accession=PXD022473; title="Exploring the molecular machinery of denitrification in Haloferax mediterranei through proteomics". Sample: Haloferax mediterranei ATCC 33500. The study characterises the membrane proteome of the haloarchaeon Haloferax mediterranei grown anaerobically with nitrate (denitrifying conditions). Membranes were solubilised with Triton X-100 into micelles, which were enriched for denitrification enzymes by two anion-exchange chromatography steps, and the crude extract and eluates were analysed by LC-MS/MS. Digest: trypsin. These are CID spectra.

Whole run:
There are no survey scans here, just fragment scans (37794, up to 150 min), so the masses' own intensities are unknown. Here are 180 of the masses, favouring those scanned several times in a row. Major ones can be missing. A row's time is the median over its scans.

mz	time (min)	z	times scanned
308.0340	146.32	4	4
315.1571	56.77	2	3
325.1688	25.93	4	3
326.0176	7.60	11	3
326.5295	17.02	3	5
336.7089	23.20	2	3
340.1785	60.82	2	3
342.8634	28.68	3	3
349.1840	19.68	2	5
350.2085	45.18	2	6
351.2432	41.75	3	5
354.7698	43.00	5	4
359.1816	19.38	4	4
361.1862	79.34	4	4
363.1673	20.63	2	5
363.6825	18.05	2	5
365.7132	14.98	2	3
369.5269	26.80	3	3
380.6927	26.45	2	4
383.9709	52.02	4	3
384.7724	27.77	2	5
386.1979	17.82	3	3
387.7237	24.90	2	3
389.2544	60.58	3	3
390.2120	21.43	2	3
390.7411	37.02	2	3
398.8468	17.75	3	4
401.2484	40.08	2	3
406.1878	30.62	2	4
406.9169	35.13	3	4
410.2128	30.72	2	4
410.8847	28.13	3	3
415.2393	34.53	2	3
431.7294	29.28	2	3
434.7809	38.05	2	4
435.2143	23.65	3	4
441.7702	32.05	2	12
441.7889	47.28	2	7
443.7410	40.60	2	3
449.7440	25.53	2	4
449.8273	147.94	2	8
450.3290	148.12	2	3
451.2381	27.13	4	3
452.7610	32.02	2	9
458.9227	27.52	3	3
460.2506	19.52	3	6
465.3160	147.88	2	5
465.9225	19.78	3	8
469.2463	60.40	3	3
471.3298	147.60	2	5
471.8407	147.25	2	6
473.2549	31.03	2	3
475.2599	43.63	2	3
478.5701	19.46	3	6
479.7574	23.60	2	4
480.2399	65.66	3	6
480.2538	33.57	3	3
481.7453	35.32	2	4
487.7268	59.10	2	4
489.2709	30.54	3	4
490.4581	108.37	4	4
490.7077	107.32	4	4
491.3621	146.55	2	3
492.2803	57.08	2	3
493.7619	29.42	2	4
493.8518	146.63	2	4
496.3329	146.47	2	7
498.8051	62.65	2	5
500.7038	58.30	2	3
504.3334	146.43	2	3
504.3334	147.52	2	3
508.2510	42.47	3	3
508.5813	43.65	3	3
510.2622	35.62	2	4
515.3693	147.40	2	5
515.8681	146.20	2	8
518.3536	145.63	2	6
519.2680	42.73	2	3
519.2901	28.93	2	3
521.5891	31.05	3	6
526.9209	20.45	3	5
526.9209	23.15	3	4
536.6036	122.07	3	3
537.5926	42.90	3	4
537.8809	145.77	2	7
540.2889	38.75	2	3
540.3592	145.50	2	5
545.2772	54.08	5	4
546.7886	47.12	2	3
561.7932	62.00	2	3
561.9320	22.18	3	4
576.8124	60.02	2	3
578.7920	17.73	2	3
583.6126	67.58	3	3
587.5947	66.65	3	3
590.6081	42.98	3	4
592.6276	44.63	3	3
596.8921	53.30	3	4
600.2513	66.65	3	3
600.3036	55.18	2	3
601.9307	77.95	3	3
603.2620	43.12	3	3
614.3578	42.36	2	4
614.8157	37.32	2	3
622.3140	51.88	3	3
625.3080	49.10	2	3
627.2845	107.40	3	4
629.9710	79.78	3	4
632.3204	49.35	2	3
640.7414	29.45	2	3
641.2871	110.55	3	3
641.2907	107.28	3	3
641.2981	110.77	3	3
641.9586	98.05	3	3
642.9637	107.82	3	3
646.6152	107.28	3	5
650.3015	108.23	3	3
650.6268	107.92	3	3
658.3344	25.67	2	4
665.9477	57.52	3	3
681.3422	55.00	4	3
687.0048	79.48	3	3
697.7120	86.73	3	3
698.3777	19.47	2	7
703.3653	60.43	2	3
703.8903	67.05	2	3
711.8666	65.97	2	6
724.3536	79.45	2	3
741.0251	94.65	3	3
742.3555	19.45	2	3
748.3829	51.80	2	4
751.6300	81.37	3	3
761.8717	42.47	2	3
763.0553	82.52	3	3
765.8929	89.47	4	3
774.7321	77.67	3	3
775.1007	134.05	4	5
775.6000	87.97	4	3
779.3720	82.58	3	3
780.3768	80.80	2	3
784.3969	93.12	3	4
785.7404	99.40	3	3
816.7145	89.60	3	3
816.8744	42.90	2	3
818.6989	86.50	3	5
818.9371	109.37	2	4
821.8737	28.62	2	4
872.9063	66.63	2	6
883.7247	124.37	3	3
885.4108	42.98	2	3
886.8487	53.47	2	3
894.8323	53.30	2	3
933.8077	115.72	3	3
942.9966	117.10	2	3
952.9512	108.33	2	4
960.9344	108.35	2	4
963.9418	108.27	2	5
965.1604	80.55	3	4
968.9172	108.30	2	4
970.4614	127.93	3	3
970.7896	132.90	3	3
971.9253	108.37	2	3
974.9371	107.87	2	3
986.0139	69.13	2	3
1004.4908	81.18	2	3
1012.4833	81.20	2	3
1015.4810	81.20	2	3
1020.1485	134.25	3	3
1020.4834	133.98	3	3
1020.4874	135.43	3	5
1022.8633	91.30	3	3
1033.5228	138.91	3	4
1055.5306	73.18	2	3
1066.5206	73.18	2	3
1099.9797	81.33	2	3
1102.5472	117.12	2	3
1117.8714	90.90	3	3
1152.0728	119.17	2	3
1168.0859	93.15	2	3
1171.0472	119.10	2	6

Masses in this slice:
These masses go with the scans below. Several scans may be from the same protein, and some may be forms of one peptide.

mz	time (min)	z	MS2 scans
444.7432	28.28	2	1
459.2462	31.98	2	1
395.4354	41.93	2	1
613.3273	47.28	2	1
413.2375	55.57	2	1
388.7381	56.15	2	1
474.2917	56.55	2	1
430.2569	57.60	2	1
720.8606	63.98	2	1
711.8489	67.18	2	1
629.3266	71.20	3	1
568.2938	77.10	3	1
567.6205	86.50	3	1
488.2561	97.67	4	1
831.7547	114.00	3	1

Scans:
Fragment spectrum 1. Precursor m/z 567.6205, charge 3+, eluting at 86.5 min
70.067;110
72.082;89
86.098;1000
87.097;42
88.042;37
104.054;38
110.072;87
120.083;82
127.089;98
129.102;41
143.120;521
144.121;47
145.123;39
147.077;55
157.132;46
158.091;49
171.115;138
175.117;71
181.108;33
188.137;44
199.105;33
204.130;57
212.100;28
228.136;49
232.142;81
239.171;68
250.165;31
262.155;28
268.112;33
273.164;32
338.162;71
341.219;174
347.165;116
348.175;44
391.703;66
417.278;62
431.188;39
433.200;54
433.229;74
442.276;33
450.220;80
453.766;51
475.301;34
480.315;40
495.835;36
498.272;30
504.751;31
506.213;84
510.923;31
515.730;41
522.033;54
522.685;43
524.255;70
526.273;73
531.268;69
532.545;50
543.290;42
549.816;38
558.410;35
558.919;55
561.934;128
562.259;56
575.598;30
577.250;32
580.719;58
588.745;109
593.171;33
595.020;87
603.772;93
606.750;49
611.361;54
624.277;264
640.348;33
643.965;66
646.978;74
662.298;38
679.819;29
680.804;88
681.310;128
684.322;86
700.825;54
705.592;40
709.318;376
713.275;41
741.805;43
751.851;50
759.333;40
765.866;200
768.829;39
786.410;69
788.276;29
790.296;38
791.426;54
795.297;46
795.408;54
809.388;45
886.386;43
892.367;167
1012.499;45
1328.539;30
Ranked matches:
1. GLLGLAFHPEFGDN(deam)GR 98%
Protein: Quinoprotein glucose dehydrogenase (qgd, I3R3B1)
Ion assignments: Imm-P = 70.067; Imm-L/I = 86.098; Imm-H = 110.072; Imm-F = 120.083; a2 = 143.120; y1-NH3 = 158.091; b2 = 171.115; y1 = 175.117; y2 = 232.142; b4 = 341.219; y3 = 347.165; b9²⁺ = 453.766; y9-H2O²⁺ = 506.213; precursor-NH3³⁺ = 561.934; y11²⁺ = 624.277; y13-NH3²⁺ = 700.825; y13²⁺ = 709.318; y14²⁺ = 765.866; y8 = 892.367

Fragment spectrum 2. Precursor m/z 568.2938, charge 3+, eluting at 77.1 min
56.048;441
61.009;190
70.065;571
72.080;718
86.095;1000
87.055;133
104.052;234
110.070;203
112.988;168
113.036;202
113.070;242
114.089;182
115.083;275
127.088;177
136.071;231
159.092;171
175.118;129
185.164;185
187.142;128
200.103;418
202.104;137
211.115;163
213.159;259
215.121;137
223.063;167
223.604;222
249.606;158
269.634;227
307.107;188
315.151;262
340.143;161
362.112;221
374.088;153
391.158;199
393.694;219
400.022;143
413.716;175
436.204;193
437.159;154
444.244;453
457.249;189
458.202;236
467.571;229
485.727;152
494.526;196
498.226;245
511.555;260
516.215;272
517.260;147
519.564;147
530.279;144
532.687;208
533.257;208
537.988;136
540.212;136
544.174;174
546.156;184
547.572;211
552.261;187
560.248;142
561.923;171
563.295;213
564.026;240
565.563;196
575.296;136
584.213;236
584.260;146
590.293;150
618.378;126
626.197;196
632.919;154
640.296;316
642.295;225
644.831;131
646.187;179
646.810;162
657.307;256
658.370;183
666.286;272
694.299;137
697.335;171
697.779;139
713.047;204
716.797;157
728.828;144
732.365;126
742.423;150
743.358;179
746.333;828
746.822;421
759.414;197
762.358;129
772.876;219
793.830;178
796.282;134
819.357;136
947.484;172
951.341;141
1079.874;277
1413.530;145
Ranked matches:
1. AQGWDVVGMTTIPEAK 55%
Protein: Purine nucleoside phosphorylase (pnp, I3R2B5), if the peptide is right
Ion assignments: Imm-P = 70.065; Imm-V = 72.080; Imm-L/I = 86.095; Imm-M = 104.052; Imm-W = 159.092; b2 = 200.103; y4 = 444.244; GWDV internal = 458.202; b5-H2O = 540.212; b6 = 657.307; y6 = 658.370; y7 = 759.414; y9 = 947.484

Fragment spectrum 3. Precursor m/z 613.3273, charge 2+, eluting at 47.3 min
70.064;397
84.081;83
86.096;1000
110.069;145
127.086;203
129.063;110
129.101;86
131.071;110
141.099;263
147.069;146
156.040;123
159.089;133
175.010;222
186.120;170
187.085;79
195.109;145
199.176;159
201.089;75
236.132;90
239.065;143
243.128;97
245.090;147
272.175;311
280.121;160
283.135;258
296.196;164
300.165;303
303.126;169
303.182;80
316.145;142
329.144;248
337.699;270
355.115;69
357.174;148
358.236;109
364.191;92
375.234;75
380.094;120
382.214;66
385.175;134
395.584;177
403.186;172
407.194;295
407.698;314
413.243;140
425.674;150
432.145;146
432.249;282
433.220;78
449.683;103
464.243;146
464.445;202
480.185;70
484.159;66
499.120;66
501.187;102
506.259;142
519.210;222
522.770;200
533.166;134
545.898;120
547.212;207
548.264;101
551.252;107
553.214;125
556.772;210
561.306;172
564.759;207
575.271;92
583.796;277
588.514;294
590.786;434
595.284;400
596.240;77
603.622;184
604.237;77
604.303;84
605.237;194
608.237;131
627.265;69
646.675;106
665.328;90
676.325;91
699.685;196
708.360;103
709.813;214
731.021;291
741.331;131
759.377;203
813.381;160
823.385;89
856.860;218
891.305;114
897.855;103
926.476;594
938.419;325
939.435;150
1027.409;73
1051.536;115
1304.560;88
Ranked matches:
1. IWLHDESGLR 90%
Protein: Quinoprotein glucose dehydrogenase (qgd, I3R3B1)
Ion assignments: Imm-L/I = 86.096; Imm-H = 110.069; Imm-W = 159.089; a2 = 272.175; b2 = 300.165; y7²⁺ = 407.194; y4 = 432.249; y9-NH3²⁺ = 548.264; y9²⁺ = 556.772; y5 = 561.306; precursor-H2O²⁺ = 604.303; b5 = 665.328; y6 = 676.325; y7 = 813.381; y8 = 926.476; b8 = 938.419; b9 = 1051.536

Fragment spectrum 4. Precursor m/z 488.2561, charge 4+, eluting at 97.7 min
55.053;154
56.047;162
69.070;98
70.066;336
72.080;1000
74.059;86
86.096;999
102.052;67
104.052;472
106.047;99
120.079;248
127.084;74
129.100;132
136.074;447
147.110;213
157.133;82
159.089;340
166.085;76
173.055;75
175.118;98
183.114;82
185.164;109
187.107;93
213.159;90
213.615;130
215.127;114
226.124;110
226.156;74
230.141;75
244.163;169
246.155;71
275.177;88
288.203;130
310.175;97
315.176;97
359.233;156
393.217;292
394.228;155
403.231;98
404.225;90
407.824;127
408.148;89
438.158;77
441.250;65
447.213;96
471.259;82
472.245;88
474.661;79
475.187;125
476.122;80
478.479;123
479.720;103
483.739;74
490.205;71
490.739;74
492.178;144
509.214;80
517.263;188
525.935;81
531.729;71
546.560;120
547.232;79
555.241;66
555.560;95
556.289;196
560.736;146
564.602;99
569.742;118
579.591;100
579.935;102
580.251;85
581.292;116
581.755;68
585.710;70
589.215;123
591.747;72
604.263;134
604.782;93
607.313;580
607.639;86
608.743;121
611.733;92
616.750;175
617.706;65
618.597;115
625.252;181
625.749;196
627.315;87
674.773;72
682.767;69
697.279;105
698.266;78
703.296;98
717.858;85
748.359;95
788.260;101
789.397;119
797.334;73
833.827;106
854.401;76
Ranked matches: no reliable match

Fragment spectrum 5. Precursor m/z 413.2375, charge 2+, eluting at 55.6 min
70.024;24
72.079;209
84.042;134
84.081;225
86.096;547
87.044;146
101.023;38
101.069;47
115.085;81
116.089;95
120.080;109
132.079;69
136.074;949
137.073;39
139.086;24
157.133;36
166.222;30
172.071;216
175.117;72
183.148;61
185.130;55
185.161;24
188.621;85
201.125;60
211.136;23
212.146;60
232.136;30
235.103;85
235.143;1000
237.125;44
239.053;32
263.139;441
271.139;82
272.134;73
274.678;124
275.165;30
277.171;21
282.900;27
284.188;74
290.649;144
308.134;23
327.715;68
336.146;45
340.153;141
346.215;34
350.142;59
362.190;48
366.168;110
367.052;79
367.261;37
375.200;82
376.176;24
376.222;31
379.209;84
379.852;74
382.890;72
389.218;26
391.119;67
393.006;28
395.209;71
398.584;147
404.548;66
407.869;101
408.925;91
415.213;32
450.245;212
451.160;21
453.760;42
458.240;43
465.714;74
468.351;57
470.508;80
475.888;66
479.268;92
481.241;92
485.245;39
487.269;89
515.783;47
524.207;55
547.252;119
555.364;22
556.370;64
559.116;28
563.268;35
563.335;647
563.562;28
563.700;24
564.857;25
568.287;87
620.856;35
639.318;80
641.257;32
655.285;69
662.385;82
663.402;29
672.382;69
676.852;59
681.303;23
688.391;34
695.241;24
Ranked matches:
1. YVLAFGR 98%
Protein: Quinoprotein glucose dehydrogenase (qgd, I3R3B1)
Ion assignments: Imm-V = 72.079; Imm-L/I = 86.096; Imm-F = 120.080; Imm-Y = 136.074; LA-CO internal = 157.133; y1 = 175.117; LA internal = 185.130; a2 = 235.143; b2 = 263.139; b3 = 376.222; y3 = 379.209; LAFG internal = 389.218; y4 = 450.245; y5 = 563.335

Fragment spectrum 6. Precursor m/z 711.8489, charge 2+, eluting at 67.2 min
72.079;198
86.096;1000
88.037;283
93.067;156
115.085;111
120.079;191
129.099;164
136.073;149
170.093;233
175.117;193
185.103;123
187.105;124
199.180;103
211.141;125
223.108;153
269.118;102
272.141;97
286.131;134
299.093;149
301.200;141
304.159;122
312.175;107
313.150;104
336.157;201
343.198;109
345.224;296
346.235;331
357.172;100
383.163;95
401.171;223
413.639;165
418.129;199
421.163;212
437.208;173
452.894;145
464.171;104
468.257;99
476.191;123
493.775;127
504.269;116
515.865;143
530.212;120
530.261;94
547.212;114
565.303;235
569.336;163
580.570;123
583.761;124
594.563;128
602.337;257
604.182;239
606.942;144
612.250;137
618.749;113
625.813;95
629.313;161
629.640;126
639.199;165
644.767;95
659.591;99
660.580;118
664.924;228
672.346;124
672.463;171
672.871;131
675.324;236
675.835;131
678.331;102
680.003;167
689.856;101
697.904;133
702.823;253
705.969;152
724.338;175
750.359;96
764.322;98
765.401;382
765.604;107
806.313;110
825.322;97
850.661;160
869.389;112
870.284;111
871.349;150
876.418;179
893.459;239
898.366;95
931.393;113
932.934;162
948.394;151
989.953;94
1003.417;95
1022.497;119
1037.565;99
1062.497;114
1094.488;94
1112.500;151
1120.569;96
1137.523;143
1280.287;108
Ranked matches:
1. DGLDEQYAWGLR 90%
Protein: Quinoprotein glucose dehydrogenase (qgd, I3R3B1)
Ion assignments: Imm-L/I = 86.096; Imm-Y = 136.073; y1 = 175.117; y3 = 345.224; b4-H2O = 383.163; b4 = 401.171; b5 = 530.212; y5 = 602.337; y10²⁺ = 625.813; precursor-H2O²⁺ = 702.823; y6 = 765.401; y7 = 893.459; y8 = 1022.497; y9 = 1137.523

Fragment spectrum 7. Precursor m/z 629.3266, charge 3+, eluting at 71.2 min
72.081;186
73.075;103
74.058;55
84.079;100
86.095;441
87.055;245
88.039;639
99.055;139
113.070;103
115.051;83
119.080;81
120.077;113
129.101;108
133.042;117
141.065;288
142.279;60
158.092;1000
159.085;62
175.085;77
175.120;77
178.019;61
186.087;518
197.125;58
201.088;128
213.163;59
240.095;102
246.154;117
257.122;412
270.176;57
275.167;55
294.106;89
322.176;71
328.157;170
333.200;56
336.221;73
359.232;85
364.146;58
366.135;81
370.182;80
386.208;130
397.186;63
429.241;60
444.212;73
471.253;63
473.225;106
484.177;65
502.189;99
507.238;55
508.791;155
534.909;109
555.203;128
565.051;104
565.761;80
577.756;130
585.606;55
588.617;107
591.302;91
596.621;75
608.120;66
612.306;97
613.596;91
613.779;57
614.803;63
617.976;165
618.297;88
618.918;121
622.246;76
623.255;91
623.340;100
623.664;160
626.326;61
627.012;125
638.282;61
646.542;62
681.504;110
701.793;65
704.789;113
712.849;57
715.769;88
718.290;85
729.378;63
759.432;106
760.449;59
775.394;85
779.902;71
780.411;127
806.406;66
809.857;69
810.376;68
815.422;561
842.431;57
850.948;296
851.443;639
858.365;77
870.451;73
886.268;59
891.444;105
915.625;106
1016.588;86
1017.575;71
Ranked matches:
1. NAAANEDAIKETVEAAIR 90%
Protein: Purine nucleoside phosphorylase (pnp, I3R2B5)
Ion assignments: Imm-V = 72.081; Imm-K-NH3 = 84.079; Imm-L/I = 86.095; a1 = 87.055; Imm-D = 88.039; a2 = 158.092; y1 = 175.120; b2 = 186.087; b3-NH3 = 240.095; b3 = 257.122; b4 = 328.157; y9²⁺ = 508.791; b12²⁺ = 614.803; y7 = 759.432; y14²⁺ = 779.902; y14²⁺+i = 780.411; y15-H2O²⁺ = 806.406; y15²⁺ = 815.422; y16-NH3²⁺ = 842.431; y16²⁺ = 850.948; y8-H2O = 870.451; y9 = 1016.588

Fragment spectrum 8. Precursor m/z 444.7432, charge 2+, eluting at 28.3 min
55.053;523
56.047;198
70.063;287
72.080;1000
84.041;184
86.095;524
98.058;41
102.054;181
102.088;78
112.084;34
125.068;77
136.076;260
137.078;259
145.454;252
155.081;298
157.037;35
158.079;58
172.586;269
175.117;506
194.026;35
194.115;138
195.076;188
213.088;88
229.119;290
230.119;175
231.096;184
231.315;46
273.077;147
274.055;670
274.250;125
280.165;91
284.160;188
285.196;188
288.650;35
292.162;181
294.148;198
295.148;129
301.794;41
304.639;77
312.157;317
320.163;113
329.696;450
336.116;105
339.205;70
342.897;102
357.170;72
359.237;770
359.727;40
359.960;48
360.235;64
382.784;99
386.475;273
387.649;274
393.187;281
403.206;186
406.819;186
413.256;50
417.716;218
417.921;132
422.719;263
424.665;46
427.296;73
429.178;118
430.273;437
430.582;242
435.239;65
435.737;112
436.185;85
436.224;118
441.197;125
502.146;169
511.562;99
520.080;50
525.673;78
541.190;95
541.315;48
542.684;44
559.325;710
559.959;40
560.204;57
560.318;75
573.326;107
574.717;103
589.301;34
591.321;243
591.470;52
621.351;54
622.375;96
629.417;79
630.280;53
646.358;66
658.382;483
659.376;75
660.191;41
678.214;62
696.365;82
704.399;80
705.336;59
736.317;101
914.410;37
Ranked matches:
1. ETVEAAIR 80%
Protein: Purine nucleoside phosphorylase (pnp, I3R2B5), if the peptide is right
Ion assignments: Imm-V = 72.080; Imm-L/I = 86.095; a1 = 102.054; y1 = 175.117; b2-H2O = 213.088; b2 = 231.096; y5²⁺ = 280.165; b3-H2O = 312.157; y6²⁺ = 329.696; y3 = 359.237; y4 = 430.273; precursor-H2O²⁺ = 435.737; precursor-NH3²⁺ = 436.224; b4-H2O = 441.197; y6 = 658.382

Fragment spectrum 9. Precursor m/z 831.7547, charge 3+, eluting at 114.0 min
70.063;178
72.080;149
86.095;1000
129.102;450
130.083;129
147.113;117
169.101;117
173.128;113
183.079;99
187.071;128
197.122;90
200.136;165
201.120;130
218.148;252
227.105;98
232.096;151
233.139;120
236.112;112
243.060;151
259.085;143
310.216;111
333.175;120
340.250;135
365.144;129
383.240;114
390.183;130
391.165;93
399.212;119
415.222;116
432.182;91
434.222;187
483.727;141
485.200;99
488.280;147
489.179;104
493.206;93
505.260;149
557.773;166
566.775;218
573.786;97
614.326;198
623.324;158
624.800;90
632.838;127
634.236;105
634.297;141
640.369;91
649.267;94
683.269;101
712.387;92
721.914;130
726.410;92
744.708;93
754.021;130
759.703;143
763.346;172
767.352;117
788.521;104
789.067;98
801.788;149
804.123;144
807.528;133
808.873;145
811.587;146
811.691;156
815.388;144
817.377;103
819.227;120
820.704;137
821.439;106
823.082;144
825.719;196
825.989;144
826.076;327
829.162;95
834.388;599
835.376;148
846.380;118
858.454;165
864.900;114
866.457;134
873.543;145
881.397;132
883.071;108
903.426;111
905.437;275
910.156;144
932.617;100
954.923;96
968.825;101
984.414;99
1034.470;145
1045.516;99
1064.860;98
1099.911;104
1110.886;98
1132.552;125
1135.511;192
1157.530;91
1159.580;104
Ranked matches:
1. AKPYDEELVSILTEAAEEATDAK 99%
Protein: Purine nucleoside phosphorylase (pnp, I3R2B5)
Ion assignments: Imm-P = 70.063; Imm-V = 72.080; Imm-L/I = 86.095; y1-H2O = 129.102; y1 = 147.113; b2 = 200.136; y2-NH3 = 201.120; y2 = 218.148; y3 = 333.175; y4 = 434.222; y5 = 505.260; b10-H2O²⁺ = 557.773; b10²⁺ = 566.775; b11-H2O²⁺ = 614.326; b11²⁺ = 623.324; y12²⁺ = 624.800; PYDEE internal = 634.236; y6 = 634.297; y7 = 763.346; precursor-NH3³⁺ = 826.076; y8 = 834.388; y9 = 905.437; y10 = 1034.470; b9 = 1045.516; b10 = 1132.552; y11 = 1135.511

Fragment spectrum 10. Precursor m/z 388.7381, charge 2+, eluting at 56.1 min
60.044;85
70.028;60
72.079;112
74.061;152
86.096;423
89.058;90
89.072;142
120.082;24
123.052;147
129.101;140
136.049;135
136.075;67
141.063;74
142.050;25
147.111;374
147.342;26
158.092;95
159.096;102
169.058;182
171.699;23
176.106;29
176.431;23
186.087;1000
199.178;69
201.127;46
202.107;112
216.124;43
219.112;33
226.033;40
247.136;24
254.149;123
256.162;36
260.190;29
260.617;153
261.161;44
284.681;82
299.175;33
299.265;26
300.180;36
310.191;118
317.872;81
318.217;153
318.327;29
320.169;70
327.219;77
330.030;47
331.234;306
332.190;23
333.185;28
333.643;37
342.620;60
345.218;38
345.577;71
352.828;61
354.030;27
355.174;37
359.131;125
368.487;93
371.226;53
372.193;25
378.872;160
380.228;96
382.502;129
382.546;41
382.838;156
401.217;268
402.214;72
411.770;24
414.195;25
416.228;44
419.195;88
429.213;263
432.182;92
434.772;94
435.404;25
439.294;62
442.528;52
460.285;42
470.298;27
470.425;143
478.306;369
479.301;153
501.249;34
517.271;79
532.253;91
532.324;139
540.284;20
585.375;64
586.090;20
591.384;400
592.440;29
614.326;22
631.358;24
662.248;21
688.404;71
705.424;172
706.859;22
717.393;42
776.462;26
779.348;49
Ranked matches:
1. ANIFALK 99%
Protein: Purine nucleoside phosphorylase (pnp, I3R2B5)
Ion assignments: Imm-L/I = 86.096; Imm-F = 120.082; y1-H2O = 129.101; y1 = 147.111; a2 = 158.092; b2-NH3 = 169.058; b2 = 186.087; b3 = 299.175; y3 = 331.234; precursor-NH3²⁺ = 380.228; b4-NH3 = 429.213; y4 = 478.306; b5 = 517.271; y5 = 591.384; y6-NH3 = 688.404; y6 = 705.424; precursor = 776.462

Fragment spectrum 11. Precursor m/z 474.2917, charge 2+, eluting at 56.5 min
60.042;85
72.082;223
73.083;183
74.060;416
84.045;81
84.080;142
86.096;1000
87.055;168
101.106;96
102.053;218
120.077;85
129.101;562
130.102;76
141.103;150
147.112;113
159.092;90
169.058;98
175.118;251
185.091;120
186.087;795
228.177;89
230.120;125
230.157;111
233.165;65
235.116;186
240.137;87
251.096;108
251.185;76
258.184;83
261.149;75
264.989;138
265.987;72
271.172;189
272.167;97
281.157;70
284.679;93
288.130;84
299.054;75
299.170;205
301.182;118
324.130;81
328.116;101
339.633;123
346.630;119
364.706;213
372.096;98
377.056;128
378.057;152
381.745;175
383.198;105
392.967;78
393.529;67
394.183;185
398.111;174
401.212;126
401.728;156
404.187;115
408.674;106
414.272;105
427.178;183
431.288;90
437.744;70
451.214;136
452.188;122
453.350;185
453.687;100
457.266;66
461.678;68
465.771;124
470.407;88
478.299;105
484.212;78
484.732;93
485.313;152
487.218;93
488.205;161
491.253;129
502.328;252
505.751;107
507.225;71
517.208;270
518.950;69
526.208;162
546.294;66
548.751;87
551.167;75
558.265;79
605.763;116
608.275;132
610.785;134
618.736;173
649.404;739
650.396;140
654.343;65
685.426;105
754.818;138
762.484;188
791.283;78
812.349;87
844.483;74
Compared with scan 10, the neutral mass is about 171.11 Da heavier. Recurring here: scan 10's b2, b3 and y1. Shifted by that mass: that scan's y4 to 649.404 (y5 here), y5 to 762.484 (y6 here).
Ranked matches:
1. ANIFALK(carb)K 90%
Protein: Purine nucleoside phosphorylase (pnp, I3R2B5)
Ion assignments: Imm-K-NH3 = 84.080; Imm-L/I = 86.096; Imm-N = 87.055; Imm-K = 101.106; y1-H2O = 129.101; y1 = 147.112; b2-NH3 = 169.058; b2 = 186.087; a3 = 271.172; b3-H2O = 281.157; b3 = 299.170; y2-NH3 = 301.182; y6²⁺ = 381.745; y3-NH3 = 414.272; precursor-NH3²⁺ = 465.771; y4-NH3 = 485.313; y4 = 502.328; y5 = 649.404; y6 = 762.484

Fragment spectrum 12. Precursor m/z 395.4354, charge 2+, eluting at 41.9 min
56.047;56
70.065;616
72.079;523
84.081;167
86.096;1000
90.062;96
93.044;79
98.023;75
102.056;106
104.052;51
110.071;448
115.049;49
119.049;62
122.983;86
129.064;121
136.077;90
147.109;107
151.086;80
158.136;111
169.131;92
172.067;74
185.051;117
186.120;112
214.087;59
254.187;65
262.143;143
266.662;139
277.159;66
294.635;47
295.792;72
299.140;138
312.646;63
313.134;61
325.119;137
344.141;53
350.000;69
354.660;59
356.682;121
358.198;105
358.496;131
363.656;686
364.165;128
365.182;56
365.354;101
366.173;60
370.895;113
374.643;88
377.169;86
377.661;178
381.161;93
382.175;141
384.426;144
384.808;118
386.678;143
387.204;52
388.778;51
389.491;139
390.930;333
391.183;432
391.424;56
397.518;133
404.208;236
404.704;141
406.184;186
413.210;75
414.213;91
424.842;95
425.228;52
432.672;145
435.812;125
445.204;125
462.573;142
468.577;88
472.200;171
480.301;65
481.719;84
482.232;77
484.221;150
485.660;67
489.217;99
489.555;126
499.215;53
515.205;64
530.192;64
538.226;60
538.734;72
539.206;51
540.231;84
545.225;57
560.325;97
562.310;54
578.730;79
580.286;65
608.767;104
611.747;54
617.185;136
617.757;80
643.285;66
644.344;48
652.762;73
Ranked matches: none found

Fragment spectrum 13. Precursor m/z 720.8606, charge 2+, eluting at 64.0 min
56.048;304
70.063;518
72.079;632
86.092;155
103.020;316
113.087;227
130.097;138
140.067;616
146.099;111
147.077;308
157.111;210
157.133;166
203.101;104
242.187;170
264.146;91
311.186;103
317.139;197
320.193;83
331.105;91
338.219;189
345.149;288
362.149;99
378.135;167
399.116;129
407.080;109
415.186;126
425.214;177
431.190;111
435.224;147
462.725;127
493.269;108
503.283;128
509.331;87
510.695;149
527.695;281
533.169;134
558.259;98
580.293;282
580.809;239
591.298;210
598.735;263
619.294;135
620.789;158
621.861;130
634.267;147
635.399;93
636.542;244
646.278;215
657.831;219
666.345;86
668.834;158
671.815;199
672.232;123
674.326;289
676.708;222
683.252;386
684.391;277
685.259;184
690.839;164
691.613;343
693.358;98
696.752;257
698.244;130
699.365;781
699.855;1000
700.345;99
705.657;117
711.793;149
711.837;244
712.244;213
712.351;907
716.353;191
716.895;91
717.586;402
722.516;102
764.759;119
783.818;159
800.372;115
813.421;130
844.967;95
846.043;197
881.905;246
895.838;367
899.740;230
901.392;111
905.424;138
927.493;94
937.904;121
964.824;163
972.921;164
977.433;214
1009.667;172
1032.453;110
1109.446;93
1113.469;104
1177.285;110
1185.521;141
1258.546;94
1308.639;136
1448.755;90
Ranked matches: no reliable match

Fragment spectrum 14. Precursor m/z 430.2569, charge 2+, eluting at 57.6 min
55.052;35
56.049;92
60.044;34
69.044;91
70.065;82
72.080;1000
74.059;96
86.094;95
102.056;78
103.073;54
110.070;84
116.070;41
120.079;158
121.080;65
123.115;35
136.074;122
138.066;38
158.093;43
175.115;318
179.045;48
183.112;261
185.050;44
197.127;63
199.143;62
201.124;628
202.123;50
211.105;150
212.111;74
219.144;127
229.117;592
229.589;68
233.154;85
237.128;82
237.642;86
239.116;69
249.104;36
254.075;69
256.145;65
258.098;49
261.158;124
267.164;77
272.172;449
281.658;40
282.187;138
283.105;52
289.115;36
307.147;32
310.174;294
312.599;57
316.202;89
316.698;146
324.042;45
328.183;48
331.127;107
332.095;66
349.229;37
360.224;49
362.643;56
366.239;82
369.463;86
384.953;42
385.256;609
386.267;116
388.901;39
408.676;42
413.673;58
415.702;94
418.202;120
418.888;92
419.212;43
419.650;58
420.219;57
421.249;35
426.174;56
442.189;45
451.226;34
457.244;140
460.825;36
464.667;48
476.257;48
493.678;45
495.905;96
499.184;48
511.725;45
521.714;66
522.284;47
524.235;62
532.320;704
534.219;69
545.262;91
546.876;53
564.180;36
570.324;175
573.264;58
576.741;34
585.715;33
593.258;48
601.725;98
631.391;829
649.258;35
Ranked matches:
1. EVVFLPR 95%
Protein: Purine nucleoside phosphorylase (pnp, I3R2B5)
Ion assignments: Imm-P = 70.065; Imm-V = 72.080; Imm-L/I = 86.094; a1 = 102.056; Imm-F = 120.079; y1-NH3 = 158.093; y1 = 175.115; VV internal = 199.143; a2 = 201.124; b2-H2O = 211.105; b2 = 229.117; FL internal = 261.158; y2 = 272.172; b3-H2O = 310.174; y5²⁺ = 316.202; b3 = 328.183; y3 = 385.256; precursor-H2O²⁺ = 421.249; b4-H2O = 457.244; y4 = 532.320; b5-H2O = 570.324; y5 = 631.391

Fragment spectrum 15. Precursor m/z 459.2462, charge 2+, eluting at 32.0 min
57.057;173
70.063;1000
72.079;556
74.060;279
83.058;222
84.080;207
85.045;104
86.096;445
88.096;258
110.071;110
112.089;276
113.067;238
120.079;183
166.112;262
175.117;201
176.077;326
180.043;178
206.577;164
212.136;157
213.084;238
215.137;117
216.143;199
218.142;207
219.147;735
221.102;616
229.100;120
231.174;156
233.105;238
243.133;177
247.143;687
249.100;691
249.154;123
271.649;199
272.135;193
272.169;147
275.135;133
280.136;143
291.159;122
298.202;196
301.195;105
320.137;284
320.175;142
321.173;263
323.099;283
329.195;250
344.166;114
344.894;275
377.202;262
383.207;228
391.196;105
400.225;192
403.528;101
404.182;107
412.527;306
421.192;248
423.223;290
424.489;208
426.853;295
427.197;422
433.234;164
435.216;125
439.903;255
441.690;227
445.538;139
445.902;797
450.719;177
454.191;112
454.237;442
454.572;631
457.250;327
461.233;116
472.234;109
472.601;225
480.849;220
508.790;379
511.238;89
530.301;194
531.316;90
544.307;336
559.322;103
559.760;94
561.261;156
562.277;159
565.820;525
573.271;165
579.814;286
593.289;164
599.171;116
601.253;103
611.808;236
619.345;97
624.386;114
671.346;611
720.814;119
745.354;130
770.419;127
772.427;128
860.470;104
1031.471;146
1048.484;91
Ranked matches:
1. FVVDQPGR 98%
Protein: Quinoprotein glucose dehydrogenase (qgd, I3R3B1)
Ion assignments: Imm-P = 70.063; Imm-V = 72.079; Imm-F = 120.079; y1 = 175.117; a2 = 219.147; b2 = 247.143; y3 = 329.195; y7-NH3²⁺ = 377.202; y4 = 457.250; b4 = 461.233; y6 = 671.346; y7 = 770.419

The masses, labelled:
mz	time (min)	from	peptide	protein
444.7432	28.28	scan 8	ETVEAAIR (uncertain)	pnp, if the peptide is right
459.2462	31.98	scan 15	FVVDQPGR	qgd
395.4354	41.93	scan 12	unknown	-
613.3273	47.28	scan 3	IWLHDESGLR	qgd
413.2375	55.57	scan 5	YVLAFGR	qgd
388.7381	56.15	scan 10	ANIFALK	pnp
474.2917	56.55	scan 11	ANIFALK(carb)K	pnp
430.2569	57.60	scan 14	EVVFLPR	pnp
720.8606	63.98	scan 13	unknown	-
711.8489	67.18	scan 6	DGLDEQYAWGLR	qgd
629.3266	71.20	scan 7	NAAANEDAIKETVEAAIR	pnp
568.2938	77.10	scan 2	AQGWDVVGMTTIPEAK (uncertain)	pnp, if the peptide is right
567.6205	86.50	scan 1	GLLGLAFHPEFGDN(deam)GR	qgd
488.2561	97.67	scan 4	unknown	-
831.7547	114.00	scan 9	AKPYDEELVSILTEAAEEATDAK	pnp

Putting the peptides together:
- Scans 1, 3, 5, 6 and 15: 5 peptides of Quinoprotein glucose dehydrogenase (qgd, I3R3B1). These scans cover residues 98-115, 136-151, 289-300 and 435-441 of its 470 residues.
- Scans 7, 9, 10, 11 and 14: 5 peptides of Purine nucleoside phosphorylase (pnp, I3R2B5). These scans cover residues 47-53, 69-76, 129-151 and 227-244 of its 286 residues. Scans 2 and 8 may belong here too.